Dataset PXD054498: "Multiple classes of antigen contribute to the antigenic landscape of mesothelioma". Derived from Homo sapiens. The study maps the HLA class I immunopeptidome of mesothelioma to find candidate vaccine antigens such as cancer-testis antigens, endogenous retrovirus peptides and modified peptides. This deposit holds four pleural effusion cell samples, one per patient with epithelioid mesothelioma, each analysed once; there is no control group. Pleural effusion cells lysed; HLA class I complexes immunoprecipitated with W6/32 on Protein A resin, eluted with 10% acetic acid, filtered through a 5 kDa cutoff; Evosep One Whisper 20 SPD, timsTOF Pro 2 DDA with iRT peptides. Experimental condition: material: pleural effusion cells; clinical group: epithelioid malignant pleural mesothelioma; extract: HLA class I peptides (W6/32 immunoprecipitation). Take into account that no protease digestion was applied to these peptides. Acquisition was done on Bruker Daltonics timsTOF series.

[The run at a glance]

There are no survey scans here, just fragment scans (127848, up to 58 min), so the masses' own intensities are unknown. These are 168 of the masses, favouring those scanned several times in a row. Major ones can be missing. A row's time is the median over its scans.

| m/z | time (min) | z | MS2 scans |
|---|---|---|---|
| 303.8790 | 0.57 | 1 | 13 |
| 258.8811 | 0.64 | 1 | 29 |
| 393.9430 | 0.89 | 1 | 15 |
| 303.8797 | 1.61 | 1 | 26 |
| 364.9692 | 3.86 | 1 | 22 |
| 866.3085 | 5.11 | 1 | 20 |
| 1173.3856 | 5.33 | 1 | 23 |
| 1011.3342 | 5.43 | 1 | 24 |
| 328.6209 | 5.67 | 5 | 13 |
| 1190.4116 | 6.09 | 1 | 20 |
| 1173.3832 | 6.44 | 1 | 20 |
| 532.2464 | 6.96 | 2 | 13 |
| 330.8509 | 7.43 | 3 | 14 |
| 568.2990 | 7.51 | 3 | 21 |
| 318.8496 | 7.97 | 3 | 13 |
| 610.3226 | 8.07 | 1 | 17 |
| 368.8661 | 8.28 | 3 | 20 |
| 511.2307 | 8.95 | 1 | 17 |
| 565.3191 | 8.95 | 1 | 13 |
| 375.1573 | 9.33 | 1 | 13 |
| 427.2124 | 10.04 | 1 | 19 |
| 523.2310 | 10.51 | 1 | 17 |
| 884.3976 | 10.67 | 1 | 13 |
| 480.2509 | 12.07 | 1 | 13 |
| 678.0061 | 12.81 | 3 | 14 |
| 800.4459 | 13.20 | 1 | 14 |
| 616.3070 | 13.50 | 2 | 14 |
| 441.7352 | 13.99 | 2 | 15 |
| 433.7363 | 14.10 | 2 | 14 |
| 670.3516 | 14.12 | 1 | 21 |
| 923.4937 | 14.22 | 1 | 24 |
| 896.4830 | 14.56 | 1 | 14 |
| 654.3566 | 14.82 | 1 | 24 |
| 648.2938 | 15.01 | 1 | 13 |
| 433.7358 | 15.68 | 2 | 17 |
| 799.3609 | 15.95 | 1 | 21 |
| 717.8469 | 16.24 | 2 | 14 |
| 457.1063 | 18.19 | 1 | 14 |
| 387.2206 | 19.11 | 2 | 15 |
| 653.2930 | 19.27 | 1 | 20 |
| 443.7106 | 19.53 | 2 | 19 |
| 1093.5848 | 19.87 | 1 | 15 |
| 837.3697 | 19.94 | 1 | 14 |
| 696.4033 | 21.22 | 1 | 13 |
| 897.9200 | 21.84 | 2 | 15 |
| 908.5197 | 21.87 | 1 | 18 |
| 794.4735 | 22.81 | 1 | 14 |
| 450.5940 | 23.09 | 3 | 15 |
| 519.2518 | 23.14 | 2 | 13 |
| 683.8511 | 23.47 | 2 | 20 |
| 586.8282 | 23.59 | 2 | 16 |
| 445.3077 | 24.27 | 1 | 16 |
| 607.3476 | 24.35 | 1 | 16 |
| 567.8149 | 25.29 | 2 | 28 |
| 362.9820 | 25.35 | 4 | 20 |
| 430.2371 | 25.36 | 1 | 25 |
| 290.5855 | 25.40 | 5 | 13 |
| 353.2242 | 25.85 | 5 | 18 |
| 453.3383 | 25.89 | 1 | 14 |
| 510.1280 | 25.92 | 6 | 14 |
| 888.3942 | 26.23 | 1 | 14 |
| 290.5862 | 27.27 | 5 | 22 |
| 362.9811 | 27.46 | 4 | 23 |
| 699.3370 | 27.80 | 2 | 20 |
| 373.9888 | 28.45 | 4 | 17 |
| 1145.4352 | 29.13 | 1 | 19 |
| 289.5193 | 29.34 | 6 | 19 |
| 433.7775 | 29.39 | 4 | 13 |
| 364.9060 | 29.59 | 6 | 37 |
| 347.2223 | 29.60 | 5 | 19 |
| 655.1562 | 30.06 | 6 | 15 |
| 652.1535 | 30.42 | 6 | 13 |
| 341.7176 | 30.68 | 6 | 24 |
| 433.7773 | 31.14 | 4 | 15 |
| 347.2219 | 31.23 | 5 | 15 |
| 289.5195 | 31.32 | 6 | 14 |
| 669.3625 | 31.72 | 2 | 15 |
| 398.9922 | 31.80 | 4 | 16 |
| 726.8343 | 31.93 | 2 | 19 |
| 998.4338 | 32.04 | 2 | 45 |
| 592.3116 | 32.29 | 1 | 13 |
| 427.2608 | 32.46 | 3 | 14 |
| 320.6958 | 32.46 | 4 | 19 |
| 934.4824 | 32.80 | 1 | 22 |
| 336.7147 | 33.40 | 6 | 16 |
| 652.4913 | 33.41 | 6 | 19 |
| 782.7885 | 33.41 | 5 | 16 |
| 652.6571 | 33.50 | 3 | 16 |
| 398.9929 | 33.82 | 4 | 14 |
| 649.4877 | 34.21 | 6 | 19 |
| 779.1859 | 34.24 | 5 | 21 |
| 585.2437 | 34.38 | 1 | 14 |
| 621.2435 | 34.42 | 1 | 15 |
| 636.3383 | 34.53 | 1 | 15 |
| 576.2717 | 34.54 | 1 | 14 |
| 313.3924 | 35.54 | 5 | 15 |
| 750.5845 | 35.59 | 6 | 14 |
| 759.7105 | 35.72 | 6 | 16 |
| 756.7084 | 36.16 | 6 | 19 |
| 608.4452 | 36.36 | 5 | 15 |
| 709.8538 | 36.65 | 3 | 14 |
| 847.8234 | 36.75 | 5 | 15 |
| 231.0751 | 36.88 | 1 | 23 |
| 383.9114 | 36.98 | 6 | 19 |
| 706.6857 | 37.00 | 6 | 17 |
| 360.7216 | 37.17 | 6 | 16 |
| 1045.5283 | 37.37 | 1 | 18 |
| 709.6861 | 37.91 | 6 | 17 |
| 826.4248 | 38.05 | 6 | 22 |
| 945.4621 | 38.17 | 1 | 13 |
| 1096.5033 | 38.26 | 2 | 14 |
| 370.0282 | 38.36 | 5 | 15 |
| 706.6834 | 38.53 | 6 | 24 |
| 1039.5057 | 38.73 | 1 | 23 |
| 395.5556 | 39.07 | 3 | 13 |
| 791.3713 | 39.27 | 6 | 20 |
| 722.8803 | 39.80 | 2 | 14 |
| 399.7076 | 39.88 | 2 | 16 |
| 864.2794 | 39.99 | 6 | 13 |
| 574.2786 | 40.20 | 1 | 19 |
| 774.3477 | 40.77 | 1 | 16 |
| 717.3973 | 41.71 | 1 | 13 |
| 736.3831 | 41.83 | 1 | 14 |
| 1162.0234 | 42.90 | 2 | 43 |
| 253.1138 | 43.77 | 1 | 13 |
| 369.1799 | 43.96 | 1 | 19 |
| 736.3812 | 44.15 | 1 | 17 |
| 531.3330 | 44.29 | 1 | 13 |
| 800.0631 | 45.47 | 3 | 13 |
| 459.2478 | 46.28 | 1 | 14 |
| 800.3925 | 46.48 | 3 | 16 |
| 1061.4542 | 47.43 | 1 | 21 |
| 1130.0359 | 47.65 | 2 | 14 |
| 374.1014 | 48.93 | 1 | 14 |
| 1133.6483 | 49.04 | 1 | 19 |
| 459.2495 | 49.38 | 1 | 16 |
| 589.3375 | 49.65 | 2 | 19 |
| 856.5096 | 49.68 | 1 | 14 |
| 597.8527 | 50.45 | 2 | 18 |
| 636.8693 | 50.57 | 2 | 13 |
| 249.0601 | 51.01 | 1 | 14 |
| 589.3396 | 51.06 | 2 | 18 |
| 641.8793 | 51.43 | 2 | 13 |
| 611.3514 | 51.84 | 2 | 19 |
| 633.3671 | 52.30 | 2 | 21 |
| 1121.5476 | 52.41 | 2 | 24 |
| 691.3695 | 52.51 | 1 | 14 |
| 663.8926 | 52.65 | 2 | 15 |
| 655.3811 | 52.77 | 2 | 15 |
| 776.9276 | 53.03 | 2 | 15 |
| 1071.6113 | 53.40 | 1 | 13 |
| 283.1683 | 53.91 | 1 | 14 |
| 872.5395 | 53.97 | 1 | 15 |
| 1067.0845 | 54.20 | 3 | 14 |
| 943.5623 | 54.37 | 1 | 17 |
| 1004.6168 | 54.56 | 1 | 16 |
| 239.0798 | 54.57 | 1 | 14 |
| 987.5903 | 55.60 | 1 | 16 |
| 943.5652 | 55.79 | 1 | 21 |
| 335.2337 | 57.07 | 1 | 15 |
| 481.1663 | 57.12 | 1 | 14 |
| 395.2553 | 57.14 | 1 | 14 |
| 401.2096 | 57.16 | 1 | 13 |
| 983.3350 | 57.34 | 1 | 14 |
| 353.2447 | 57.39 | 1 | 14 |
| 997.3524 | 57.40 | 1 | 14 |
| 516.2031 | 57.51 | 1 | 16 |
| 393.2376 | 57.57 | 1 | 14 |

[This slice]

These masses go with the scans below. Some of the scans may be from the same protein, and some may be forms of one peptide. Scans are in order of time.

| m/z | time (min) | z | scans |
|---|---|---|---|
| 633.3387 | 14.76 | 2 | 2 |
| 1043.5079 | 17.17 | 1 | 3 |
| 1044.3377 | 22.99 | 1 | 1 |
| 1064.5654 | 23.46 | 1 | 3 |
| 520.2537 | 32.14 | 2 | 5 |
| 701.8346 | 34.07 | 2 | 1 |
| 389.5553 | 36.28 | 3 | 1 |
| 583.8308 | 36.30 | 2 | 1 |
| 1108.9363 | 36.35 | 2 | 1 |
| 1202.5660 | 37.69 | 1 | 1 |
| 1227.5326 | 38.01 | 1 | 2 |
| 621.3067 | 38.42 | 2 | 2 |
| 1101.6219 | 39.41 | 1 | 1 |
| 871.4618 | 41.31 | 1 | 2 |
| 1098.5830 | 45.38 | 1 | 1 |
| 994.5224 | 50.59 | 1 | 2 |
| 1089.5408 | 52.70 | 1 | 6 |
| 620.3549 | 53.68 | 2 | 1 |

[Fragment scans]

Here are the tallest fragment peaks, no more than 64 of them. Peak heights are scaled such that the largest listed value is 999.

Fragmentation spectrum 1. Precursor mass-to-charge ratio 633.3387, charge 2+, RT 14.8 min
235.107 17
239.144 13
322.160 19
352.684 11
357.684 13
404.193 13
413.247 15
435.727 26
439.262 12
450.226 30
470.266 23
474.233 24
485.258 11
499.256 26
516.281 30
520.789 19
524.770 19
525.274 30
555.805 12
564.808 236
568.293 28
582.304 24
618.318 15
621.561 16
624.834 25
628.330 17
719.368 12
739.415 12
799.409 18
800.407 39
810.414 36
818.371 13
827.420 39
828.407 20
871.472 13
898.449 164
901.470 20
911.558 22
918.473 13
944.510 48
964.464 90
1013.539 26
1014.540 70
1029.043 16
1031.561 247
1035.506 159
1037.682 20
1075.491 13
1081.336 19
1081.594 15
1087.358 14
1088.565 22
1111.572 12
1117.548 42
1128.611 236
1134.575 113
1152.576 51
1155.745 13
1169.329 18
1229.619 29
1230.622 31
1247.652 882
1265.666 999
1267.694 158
Best hit: HPSVSRYHAVL
Confidence: confident, 99%
Protein: Kanadaptin (SLC4A1AP, Q9BWU0)
Assigned peaks:
y4: 439.26
b8-NH3²⁺: 474.23
y9²⁺: 516.28
y10-H2O²⁺: 555.81
y10²⁺: 564.81
precursor-NH3²⁺: 624.83
a7: 799.41
b7: 827.42
y8: 944.51
b8: 964.46
y9-H2O: 1013.54
y9-NH3: 1014.54
y9: 1031.56
b9: 1035.51
y10-NH3: 1111.57
b10-NH3: 1117.55
y10: 1128.61
b10: 1134.58
precursor: 1265.67

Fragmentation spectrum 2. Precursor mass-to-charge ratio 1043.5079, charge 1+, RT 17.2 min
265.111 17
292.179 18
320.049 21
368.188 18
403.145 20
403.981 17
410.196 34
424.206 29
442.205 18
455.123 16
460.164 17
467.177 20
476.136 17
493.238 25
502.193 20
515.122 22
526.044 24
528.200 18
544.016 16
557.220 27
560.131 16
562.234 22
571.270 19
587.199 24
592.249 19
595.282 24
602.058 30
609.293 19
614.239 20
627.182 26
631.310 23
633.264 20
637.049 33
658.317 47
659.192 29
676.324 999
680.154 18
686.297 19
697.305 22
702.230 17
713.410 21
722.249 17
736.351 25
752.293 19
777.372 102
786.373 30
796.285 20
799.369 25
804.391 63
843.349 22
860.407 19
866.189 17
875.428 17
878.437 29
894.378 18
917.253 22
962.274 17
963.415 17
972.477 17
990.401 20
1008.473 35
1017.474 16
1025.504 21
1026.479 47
Best hit: APAQPPSQTF
Confidence: confident, 99%
Protein: AF4/FMR2 family member 1 (AFF1, P51825)
Assigned peaks:
b4: 368.19
internal QPPS: 410.20
y5-NH3: 562.23
b7-H2O: 631.31
y6-H2O: 658.32
y6: 676.32
b8: 777.37
y7-H2O: 786.37
y7: 804.39
b9-H2O: 860.41
y8: 875.43
b9: 878.44
y9: 972.48
precursor-H2O: 1025.50
precursor-NH3: 1026.48

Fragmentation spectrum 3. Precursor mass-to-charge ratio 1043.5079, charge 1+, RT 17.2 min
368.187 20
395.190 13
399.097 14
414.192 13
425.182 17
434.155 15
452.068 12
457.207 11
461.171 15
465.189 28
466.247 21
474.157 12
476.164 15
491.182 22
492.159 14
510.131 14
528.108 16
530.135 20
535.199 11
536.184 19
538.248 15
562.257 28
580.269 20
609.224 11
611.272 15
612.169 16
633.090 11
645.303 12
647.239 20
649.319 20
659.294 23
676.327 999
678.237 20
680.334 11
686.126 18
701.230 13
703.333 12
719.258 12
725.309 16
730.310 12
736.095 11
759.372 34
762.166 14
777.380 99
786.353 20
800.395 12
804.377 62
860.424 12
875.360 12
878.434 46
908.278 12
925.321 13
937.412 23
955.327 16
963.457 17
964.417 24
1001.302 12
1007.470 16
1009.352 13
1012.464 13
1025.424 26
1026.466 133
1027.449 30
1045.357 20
The same precursor as scan 2 and at about the same time. Recurring here: scan 2's b4, b8, b9, y6 and y7.
Best hit: APAQPPSQTF
Confidence: confident, 99%
Protein: AF4/FMR2 family member 1 (AFF1, P51825)
Assigned peaks:
b4: 368.19
y3: 395.19
internal PSQT: 414.19
y5-NH3: 562.26
b7: 649.32
y6-NH3: 659.29
y6: 676.33
b8-H2O: 759.37
b8: 777.38
y7-H2O: 786.35
y7: 804.38
b9-H2O: 860.42
b9: 878.43
precursor-NH3: 1026.47

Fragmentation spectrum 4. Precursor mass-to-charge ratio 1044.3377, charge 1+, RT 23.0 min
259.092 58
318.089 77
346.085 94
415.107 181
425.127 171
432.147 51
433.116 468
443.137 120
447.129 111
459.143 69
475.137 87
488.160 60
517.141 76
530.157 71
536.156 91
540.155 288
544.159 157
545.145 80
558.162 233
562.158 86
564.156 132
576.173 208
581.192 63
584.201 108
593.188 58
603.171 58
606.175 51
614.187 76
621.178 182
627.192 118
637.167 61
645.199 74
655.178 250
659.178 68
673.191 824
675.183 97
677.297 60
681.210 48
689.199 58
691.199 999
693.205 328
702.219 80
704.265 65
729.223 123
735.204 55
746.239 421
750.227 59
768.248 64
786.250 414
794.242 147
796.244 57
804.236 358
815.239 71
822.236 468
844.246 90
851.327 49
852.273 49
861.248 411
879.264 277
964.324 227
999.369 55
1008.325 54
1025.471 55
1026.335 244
Best hit: EESDDDMGF
Confidence: confident, 99%
Protein: Large ribosomal subunit protein P2 (RPLP2, P05387) (or a close relative)
Assigned peaks:
b2: 259.09
internal SDD: 318.09
internal DDD: 346.09
internal SDDD: 433.12
b4-H2O: 443.14
internal ESDD: 447.13
b5-H2O: 558.16
b5: 576.17
y5: 584.20
b6-H2O: 673.19
y6-H2O: 681.21
b6: 691.20
y7-H2O: 768.25
y7: 786.25
a7: 794.24
b7-H2O: 804.24
b7: 822.24
b8-H2O: 861.25
b8: 879.26
precursor-H2O: 1026.34

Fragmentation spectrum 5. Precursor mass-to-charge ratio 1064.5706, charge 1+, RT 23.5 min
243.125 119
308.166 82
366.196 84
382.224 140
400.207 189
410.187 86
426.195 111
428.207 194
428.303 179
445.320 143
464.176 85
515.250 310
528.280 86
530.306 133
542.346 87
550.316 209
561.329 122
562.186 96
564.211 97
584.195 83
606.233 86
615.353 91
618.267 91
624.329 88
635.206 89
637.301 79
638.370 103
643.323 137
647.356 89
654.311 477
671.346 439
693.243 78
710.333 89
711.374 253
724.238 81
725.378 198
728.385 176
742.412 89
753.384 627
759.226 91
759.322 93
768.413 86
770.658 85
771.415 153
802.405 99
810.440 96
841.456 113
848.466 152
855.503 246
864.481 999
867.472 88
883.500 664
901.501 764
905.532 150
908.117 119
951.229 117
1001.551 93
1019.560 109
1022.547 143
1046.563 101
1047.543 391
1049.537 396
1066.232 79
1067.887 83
Best hit: AENISRVLY
Confidence: confident, 99%
Protein: Glycogen phosphorylase, liver form (PYGL, P06737) (or a close relative)
Assigned peaks:
b4-H2O: 410.19
b4: 428.21
b5: 515.25
y4: 550.32
b6-NH3: 654.31
b6: 671.35
b7-NH3: 753.38
a8: 855.50
y7: 864.48
b8: 883.50
precursor-H2O: 1046.56
precursor-NH3: 1047.54

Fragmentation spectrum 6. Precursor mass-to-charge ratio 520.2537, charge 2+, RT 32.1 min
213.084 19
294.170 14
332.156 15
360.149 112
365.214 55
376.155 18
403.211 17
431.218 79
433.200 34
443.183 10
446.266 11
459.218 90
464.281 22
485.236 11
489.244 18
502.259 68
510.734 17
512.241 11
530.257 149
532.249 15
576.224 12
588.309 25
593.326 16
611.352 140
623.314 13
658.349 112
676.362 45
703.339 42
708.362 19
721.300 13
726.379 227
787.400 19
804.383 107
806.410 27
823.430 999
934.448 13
Best hit: SEPDFVAKF
Confidence: probable, 95%
Protein: Uncharacterized protein C14orf119 (C14orf119, Q9NWQ9)
Assigned peaks:
internal PD: 213.08
y2: 294.17
internal PDF: 360.15
y3: 365.21
y7-H2O²⁺: 403.21
internal DFVA: 433.20
y4-H2O: 446.27
internal PDFV: 459.22
y4: 464.28
internal PDFVA: 530.26
b5: 576.22
y5: 611.35
internal PDFVAK: 658.35
y6-H2O: 708.36
y6: 726.38
y7-NH3: 806.41
y7: 823.43
y8-H2O: 934.45

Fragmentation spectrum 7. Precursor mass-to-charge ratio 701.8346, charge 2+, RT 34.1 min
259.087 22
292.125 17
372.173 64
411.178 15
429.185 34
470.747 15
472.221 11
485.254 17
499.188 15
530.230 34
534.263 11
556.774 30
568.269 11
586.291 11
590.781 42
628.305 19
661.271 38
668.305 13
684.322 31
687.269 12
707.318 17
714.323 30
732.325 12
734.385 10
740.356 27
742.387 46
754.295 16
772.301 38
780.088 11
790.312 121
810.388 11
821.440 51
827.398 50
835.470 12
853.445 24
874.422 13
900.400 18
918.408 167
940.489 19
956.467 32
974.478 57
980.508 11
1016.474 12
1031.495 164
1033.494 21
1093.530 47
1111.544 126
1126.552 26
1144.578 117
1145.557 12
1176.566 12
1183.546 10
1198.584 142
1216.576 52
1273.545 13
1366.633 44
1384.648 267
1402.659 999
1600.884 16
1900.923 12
Best hit: EEILKEMTHSW
Confidence: confident, 99%
Protein: AF4/FMR2 family member 1 (AFF1, P51825)
Assigned peaks:
b2: 259.09
y2: 292.13
b3: 372.17
y3-H2O: 411.18
y3: 429.19
b4: 485.25
internal EMTH: 499.19
y4: 530.23
b10-H2O²⁺: 590.78
y10-H2O²⁺: 628.31
y5: 661.27
b6: 742.39
y6-H2O: 772.30
y6: 790.31
y7-H2O: 900.40
y7: 918.41
b8-H2O: 956.47
b8: 974.48
y8: 1031.50
b9-H2O: 1093.53
b9: 1111.54
y9-H2O: 1126.55
y9: 1144.58
b10: 1198.58
precursor: 1402.66

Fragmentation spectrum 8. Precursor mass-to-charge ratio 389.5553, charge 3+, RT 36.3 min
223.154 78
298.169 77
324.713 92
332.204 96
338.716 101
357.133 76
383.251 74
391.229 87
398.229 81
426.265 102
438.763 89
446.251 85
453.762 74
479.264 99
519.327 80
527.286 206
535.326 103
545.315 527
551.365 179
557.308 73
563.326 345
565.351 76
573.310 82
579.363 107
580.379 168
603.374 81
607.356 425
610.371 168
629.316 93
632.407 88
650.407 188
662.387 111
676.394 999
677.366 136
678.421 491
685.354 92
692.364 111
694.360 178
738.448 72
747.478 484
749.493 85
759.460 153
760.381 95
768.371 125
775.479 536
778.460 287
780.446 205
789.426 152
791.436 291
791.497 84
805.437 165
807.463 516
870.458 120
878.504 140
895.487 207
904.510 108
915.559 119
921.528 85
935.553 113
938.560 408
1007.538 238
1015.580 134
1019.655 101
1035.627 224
Best hit: MPSLKHIVEL
Confidence: confident, 99%
Protein: Ran-binding protein 6 (RANBP6, O60518)
Assigned peaks:
y7²⁺: 426.27
b8²⁺: 453.76
b5: 557.31
y5: 610.37
b6-NH3: 677.37
b6: 694.36
y6: 738.45
b7-H2O: 789.43
b7: 807.46
y8-NH3: 921.53
y8: 938.56
y9: 1035.63

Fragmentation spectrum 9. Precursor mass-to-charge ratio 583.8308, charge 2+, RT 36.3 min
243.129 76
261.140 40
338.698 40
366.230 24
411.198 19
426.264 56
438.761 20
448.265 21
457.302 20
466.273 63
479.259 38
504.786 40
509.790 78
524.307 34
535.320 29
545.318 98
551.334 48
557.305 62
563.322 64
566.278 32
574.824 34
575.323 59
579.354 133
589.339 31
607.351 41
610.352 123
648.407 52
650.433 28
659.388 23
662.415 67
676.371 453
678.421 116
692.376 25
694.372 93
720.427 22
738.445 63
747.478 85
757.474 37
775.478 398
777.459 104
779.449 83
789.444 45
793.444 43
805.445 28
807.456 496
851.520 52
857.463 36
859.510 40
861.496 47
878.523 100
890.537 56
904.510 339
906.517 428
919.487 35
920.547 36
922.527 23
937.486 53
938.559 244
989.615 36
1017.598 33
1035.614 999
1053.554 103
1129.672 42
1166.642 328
The same neutral mass as scan 8, at another charge and at about the same time. The peaks in common include that scan's b5, b6, b7, y6, y7²⁺, y8 and y9.
Best hit: MPSLKHIVEL
Confidence: confident, 99%
Protein: Ran-binding protein 6 (RANBP6, O60518)
Assigned peaks:
y2-H2O: 243.13
y2: 261.14
b4-H2O: 411.20
y7²⁺: 426.26
internal SLKH: 466.27
internal HIVE: 479.26
y9-NH3²⁺: 509.79
b5: 557.31
internal PSLKH: 563.32
precursor-H2O²⁺: 574.82
precursor-NH3²⁺: 575.32
y5: 610.35
b6-H2O: 676.37
b6: 694.37
y6-H2O: 720.43
y6: 738.45
a7: 779.45
b7-H2O: 789.44
b7: 807.46
y7: 851.52
a8: 878.52
b8: 906.52
y8-H2O: 920.55
y8: 938.56
y9-H2O: 1017.60
y9: 1035.61
precursor: 1166.64

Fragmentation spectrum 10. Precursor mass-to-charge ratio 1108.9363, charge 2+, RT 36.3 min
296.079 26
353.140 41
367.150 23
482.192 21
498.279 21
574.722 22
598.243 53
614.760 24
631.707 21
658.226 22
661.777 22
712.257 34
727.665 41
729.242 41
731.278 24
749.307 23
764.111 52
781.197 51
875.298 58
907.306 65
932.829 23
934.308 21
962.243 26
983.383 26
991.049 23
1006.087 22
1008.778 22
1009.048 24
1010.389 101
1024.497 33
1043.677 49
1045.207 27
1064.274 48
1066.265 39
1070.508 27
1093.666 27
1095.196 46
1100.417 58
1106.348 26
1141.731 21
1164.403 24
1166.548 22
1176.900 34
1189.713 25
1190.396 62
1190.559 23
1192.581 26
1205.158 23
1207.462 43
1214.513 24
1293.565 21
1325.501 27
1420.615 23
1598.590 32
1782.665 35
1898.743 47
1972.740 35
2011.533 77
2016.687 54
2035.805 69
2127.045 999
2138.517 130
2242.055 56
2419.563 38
Best hit: NGFGNDGSNFGGGGSYNDFGNY
Confidence: probable, 90%
Protein: Heterogeneous nuclear ribonucleoprotein A1-like 2 (HNRNPA1L2, Q32P51) (or a close relative)
Assigned peaks:
y3: 353.14
y6-NH3: 712.26
b8-H2O: 731.28
b8: 749.31
y7-NH3: 875.30
b10: 1010.39
precursor-NH3²⁺: 1100.42
b13-NH3: 1164.40
y12-NH3: 1190.40
y12: 1207.46
b15: 1325.50
y19: 1898.74
b21: 2035.81

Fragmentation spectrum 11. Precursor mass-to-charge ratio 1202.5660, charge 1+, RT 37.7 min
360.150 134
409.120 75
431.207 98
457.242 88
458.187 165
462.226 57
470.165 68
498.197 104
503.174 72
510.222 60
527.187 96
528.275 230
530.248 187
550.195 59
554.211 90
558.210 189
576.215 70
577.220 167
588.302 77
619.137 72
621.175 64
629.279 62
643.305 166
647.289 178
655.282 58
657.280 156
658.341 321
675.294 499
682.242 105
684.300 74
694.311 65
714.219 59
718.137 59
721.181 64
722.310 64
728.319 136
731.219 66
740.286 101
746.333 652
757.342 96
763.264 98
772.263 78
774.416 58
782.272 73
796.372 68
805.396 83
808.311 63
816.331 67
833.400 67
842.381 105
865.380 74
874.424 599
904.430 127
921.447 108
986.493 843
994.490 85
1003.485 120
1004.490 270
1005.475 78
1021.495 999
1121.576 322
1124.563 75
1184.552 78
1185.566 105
Relative to scan 6, the neutral mass is about 163.07 Da heavier. Shifted by that mass: scan 6's y2 to 457.24 (y3 here), y3 to 528.28 (y4 here), y5 to 774.42 (y6 here), y7 to 986.49 (y8 here).
Best hit: SEPDFVAKFY
Confidence: confident, 99%
Protein: Uncharacterized protein C14orf119 (C14orf119, Q9NWQ9)
Assigned peaks:
internal PDF: 360.15
y3: 457.24
y4: 528.28
b5-H2O: 558.21
b6-H2O: 657.28
b6: 675.29
b7-H2O: 728.32
b7: 746.33
y6: 774.42
b8: 874.42
y8: 986.49
b9-H2O: 1003.49
b9: 1021.50
precursor-H2O: 1184.55
precursor-H2O isotope: 1185.57

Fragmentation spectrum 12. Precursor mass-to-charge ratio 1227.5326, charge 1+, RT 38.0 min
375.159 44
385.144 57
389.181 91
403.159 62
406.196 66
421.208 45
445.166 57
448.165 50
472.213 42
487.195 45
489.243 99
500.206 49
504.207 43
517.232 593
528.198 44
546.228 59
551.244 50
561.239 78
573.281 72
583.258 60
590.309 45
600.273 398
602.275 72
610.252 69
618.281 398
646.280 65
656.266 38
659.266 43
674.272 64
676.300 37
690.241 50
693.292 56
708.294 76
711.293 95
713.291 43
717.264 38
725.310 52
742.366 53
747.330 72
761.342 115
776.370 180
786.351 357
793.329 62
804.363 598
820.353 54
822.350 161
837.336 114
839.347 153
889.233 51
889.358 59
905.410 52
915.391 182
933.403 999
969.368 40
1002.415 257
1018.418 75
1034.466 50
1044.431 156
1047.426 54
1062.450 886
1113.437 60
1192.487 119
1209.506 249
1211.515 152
Best hit: PQYQTWEEF
Confidence: confident, 99%
Protein: Signal recognition particle 9 kDa protein (SRP9, P49458)
Assigned peaks:
b3: 389.18
internal WEE: 445.17
a4: 489.24
b4-NH3: 500.21
b4: 517.23
b5-H2O: 600.27
y4: 610.25
b5: 618.28
y5-H2O: 693.29
y5: 711.29
a6: 776.37
b6-H2O: 786.35
b6: 804.36
y6: 839.35
a7: 905.41
b7-H2O: 915.39
b7: 933.40
y7: 1002.42
b8-H2O: 1044.43
b8: 1062.45
y8-NH3: 1113.44
precursor-H2O: 1209.51

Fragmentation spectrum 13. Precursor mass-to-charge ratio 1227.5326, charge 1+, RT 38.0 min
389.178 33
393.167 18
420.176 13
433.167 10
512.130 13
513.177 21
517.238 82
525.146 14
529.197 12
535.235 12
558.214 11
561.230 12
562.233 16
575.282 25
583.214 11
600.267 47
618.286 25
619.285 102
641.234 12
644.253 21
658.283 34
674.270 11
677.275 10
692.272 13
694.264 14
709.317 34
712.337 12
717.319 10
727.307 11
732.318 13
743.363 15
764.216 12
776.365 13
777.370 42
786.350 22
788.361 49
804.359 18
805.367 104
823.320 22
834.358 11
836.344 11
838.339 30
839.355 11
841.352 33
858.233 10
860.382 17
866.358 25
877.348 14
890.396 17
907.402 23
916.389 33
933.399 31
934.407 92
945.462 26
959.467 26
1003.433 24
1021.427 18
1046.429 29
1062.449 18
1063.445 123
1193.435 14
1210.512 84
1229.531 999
The same precursor as scan 12 and at about the same time. Shared peaks include scan 12's b3, b4, b5, b6, b7, b8 and y6.
Best hit: PQYQTWEEF
Confidence: confident, 99%
Protein: Signal recognition particle 9 kDa protein (SRP9, P49458)
Assigned peaks:
b3: 389.18
b4: 517.24
b5-H2O: 600.27
b5: 618.29
a6: 776.37
b6-H2O: 786.35
b6: 804.36
y6: 839.36
b7-NH3: 916.39
b7: 933.40
b8: 1062.45
precursor-NH3: 1210.51

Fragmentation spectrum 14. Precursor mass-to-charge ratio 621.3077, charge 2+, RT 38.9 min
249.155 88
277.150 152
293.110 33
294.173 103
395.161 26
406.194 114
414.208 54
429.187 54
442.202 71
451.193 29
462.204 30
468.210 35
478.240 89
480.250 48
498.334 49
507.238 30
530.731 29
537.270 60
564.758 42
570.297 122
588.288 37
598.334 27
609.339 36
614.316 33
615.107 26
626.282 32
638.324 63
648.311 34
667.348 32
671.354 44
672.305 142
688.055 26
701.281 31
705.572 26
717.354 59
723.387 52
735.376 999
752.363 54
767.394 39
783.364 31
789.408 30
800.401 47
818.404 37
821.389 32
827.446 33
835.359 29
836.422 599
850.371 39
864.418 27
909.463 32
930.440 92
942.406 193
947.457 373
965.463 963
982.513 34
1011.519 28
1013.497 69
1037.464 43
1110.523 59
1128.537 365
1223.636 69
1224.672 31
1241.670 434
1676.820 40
Best hit: LYETPTGWKF
Confidence: confident, 99%
Protein: Phosphoglucomutase-1 (PGM1, P36871)
Assigned peaks:
a2: 249.16
b2: 277.15
internal YE: 293.11
y2: 294.17
b3: 406.19
internal ETPT: 429.19
internal PTGW: 442.20
y3: 480.25
b4: 507.24
y4: 537.27
y9²⁺: 564.76
internal PTGWK: 570.30
y5: 638.32
y6-H2O: 717.35
y6: 735.38
y7-H2O: 818.40
y7: 836.42
b8-H2O: 930.44
y8-H2O: 947.46
y8: 965.46
y9-H2O: 1110.52
y9: 1128.54

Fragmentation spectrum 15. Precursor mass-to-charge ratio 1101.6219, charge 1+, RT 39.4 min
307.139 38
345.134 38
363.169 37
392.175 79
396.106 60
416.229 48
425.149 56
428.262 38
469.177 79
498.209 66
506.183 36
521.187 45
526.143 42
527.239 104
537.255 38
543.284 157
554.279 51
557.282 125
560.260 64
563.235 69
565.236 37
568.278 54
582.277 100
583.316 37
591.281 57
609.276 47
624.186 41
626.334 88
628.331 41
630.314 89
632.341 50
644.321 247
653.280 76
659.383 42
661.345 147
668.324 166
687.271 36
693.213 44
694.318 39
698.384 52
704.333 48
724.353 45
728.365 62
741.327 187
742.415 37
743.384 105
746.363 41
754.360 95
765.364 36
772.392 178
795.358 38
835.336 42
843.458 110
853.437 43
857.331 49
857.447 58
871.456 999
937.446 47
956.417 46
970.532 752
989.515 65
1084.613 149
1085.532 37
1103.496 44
Best hit: KWIDTQVVL
Confidence: possible, 60%
Next best: KWLDTQVVL - unlikely, 35%
The sequence fits with Ile and with Leu.
Protein: Glycogen phosphorylase, liver form (PYGL, P06737) (or a close relative)
Assigned peaks for the first candidate:
internal DTQ: 345.13
b3: 428.26
b4: 543.28
b5-H2O: 626.33
b5: 644.32
b6: 772.39
a7: 843.46
b7-H2O: 853.44
b7: 871.46
b8: 970.53
precursor-NH3: 1084.61

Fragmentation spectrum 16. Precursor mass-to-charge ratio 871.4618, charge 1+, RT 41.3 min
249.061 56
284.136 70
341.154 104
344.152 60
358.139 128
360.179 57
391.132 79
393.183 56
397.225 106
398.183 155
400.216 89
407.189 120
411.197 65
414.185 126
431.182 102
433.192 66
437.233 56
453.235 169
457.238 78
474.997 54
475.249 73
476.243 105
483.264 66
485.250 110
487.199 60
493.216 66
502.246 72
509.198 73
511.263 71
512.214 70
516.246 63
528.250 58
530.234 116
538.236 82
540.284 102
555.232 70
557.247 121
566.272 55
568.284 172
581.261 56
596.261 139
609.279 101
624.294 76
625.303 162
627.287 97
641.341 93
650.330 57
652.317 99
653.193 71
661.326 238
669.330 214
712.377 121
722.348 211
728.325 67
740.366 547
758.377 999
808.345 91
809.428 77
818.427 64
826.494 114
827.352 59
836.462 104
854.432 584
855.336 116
Best hit: LPWGGGTAL
Confidence: confident, 99%
Protein: Vesicle transport protein SFT2C (SFT2D3, Q587I9)
Assigned peaks:
internal PW: 284.14
internal PWG: 341.15
b3: 397.23
internal PWGG: 398.18
y5-H2O: 400.22
y6-H2O: 457.24
y6: 475.25
a5: 483.26
b5: 511.26
a6: 540.28
b6: 568.28
a7: 641.34
y7: 661.33
b7: 669.33
a8: 712.38
b8: 740.37
y8: 758.38
precursor-NH3: 854.43

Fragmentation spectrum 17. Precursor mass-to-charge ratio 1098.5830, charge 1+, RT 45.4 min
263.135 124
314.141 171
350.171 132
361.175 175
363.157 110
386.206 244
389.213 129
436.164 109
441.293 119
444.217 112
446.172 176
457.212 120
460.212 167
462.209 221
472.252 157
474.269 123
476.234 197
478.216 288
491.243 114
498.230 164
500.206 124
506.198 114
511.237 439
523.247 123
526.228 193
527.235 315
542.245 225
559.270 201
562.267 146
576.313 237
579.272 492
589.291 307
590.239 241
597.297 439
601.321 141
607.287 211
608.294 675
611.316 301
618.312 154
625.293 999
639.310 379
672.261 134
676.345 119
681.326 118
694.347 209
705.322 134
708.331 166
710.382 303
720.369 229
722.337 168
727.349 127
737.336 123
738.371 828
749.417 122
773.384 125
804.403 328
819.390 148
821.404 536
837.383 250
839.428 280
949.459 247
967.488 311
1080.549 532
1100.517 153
Best hit: VYSQFITQL
Confidence: confident, 99%
Protein: DNA repair protein RAD50 (RAD50, Q92878)
Assigned peaks:
b2: 263.14
b3: 350.17
internal QFI: 389.21
b4-H2O: 460.21
b4: 478.22
internal YSQF: 526.23
a5: 597.30
b5-H2O: 607.29
b5: 625.29
a6: 710.38
b6-H2O: 720.37
b6: 738.37
y6: 749.42
b7-H2O: 821.40
b7: 839.43
b8-H2O: 949.46
b8: 967.49
precursor-H2O: 1080.55

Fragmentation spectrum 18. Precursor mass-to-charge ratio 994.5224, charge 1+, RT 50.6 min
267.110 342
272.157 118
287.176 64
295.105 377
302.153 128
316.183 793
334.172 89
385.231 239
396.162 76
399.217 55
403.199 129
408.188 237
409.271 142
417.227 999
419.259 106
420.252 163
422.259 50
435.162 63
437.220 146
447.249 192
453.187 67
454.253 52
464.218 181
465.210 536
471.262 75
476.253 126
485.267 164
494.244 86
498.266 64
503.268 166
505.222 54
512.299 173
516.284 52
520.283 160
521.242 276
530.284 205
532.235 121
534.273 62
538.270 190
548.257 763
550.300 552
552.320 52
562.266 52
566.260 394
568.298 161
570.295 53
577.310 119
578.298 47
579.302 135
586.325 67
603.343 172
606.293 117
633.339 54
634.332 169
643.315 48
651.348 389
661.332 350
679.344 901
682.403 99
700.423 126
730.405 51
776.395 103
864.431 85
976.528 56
Best hit: MYLGITPSI
Confidence: confident, 98%
Protein: Trafficking protein particle complex subunit 3 (TRAPPC3, O43617)
Assigned peaks:
a2: 267.11
internal GIT: 272.16
b2: 295.11
y3: 316.18
internal YLG: 334.17
y4-H2O: 399.22
b3: 408.19
y4: 417.23
a4: 437.22
internal YLGI: 447.25
b4: 465.21
y5-H2O: 512.30
a5: 550.30
b5: 578.30
a6: 651.35
b6-H2O: 661.33
b6: 679.34
y7-H2O: 682.40
y7: 700.42
b7: 776.40
precursor-H2O: 976.53

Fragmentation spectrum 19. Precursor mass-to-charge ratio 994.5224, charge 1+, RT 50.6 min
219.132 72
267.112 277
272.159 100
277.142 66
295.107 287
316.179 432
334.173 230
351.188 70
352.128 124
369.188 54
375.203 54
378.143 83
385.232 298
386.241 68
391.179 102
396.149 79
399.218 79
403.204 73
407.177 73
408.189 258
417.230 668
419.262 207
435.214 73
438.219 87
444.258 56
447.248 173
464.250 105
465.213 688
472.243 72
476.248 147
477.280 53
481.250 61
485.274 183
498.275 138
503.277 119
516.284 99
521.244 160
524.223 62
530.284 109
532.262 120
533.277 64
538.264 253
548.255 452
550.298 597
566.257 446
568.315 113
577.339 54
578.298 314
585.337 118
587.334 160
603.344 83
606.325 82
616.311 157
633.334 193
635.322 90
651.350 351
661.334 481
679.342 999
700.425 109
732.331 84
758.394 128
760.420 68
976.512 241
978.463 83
Same precursor as scan 18 and at about the same time. Shared peaks include that scan's b2, b3, b4, b5, b6, y3, y4 and y7.
Best hit: MYLGITPSI
Confidence: confident, 99%
Protein: Trafficking protein particle complex subunit 3 (TRAPPC3, O43617)
Assigned peaks:
y2: 219.13
a2: 267.11
internal GIT: 272.16
b2: 295.11
y3: 316.18
internal YLG: 334.17
y4-H2O: 399.22
b3: 408.19
y4: 417.23
b4: 465.21
a5: 550.30
b5: 578.30
y6: 587.33
a6: 651.35
b6-H2O: 661.33
b6: 679.34
y7: 700.43
b7-H2O: 758.39
precursor-H2O: 976.51

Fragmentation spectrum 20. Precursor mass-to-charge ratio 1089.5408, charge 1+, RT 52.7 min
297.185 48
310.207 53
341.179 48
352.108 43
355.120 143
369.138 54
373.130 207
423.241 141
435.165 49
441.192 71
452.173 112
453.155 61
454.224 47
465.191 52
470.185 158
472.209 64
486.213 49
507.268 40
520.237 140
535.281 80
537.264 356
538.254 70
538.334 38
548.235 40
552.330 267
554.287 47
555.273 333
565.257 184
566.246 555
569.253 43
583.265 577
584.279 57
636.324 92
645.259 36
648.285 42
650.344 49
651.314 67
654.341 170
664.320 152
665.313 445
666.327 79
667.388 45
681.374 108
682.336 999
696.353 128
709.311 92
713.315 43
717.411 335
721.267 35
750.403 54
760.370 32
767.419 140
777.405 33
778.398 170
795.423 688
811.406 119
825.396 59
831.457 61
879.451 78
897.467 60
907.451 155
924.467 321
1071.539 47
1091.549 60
Best hit: EENPIVLEF
Confidence: confident, 99%
Protein: Kanadaptin (SLC4A1AP, Q9BWU0)
Assigned peaks:
internal PIV: 310.21
b3: 373.13
b4-H2O: 452.17
b4-NH3: 453.16
internal ENPI: 454.22
b4: 470.19
y4: 507.27
internal PIVLE: 552.33
a5: 555.27
b5-H2O: 565.26
b5-NH3: 566.25
b5: 583.27
a6: 654.34
b6-H2O: 664.32
b6-NH3: 665.31
b6-NH3 isotope: 666.33
b6: 682.34
y6: 717.41
a7: 767.42
b7-H2O: 777.41
b7-NH3: 778.40
b7: 795.42
y7: 831.46
b8-NH3: 907.45
b8: 924.47
precursor-H2O: 1071.54

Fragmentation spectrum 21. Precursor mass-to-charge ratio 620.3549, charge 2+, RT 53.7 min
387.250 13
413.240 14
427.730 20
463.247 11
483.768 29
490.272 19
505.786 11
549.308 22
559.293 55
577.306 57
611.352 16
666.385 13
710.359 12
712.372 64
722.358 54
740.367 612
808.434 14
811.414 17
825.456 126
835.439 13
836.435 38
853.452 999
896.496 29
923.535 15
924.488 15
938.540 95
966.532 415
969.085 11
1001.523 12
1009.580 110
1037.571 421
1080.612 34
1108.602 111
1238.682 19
Best hit: RYVASYLLAAL
Confidence: confident, 99%
Protein: Large ribosomal subunit protein P2 (RPLP2, P05387)
Assigned peaks:
y4: 387.25
b8²⁺: 483.77
b4: 490.27
a5: 549.31
b5-H2O: 559.29
b5: 577.31
precursor-H2O²⁺: 611.35
a6: 712.37
b6-H2O: 722.36
b6: 740.37
a7: 825.46
b7-H2O: 835.44
b7-NH3: 836.44
b7: 853.45
a8: 938.54
b8: 966.53
a9: 1009.58
b9: 1037.57
a10: 1080.61
b10: 1108.60

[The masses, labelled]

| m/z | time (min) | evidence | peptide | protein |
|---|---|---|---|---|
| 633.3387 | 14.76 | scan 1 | HPSVSRYHAVL | SLC4A1AP |
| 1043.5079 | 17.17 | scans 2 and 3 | APAQPPSQTF | AFF1 |
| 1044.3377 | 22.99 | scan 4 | EESDDDMGF | RPLP2 (or a close relative) |
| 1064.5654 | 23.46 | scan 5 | AENISRVLY | PYGL (or a close relative) |
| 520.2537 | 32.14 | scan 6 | SEPDFVAKF | C14orf119 |
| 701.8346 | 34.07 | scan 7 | EEILKEMTHSW | AFF1 |
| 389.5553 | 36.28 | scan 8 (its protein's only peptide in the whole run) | MPSLKHIVEL | RANBP6 (rests on one peptide) |
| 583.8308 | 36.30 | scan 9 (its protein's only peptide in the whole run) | MPSLKHIVEL | RANBP6 (rests on one peptide) |
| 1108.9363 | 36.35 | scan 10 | NGFGNDGSNFGGGGSYNDFGNY | HNRNPA1L2 (or a close relative) |
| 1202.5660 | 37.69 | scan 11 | SEPDFVAKFY | C14orf119 |
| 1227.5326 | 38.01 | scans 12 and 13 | PQYQTWEEF | SRP9 |
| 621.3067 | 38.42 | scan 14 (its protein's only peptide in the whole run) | LYETPTGWKF | PGM1 (rests on one peptide) |
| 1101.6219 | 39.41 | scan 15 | KWIDTQVVL (I or L uncertain) | PYGL (or a close relative) |
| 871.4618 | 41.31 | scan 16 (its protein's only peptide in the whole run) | LPWGGGTAL | SFT2D3 (rests on one peptide) |
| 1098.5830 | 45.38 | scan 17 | VYSQFITQL | RAD50 |
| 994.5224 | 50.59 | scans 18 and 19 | MYLGITPSI | TRAPPC3 |
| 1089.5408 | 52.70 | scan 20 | EENPIVLEF | SLC4A1AP |
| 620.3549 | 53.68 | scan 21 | RYVASYLLAAL | RPLP2 |

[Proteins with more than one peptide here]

- Scans 1 and 20: 2 peptides of Kanadaptin (SLC4A1AP, Q9BWU0). These scans cover residues 149-159 and 296-304 of its 742 residues.
- Scans 2, 3 and 7: 2 peptides of AF4/FMR2 family member 1 (AFF1, P51825). These scans cover residues 265-274 and 357-367 of its 1210 residues.
- Scans 4 and 21: 2 peptides of Large ribosomal subunit protein P2 (RPLP2, P05387). These scans cover residues 2-12 and 103-111 of its 115 residues. 1 of the peptides could also come from a close relative.
- Scans 5 and 15: 2 peptides of Glycogen phosphorylase, liver form (PYGL, P06737). These scans cover residues 215-223 and 273-281 of its 847 residues. Each could also come from a close relative.
- Scans 6 and 11: 2 peptides of Uncharacterized protein C14orf119 (C14orf119, Q9NWQ9). These scans cover residues 121-130 of its 140 residues.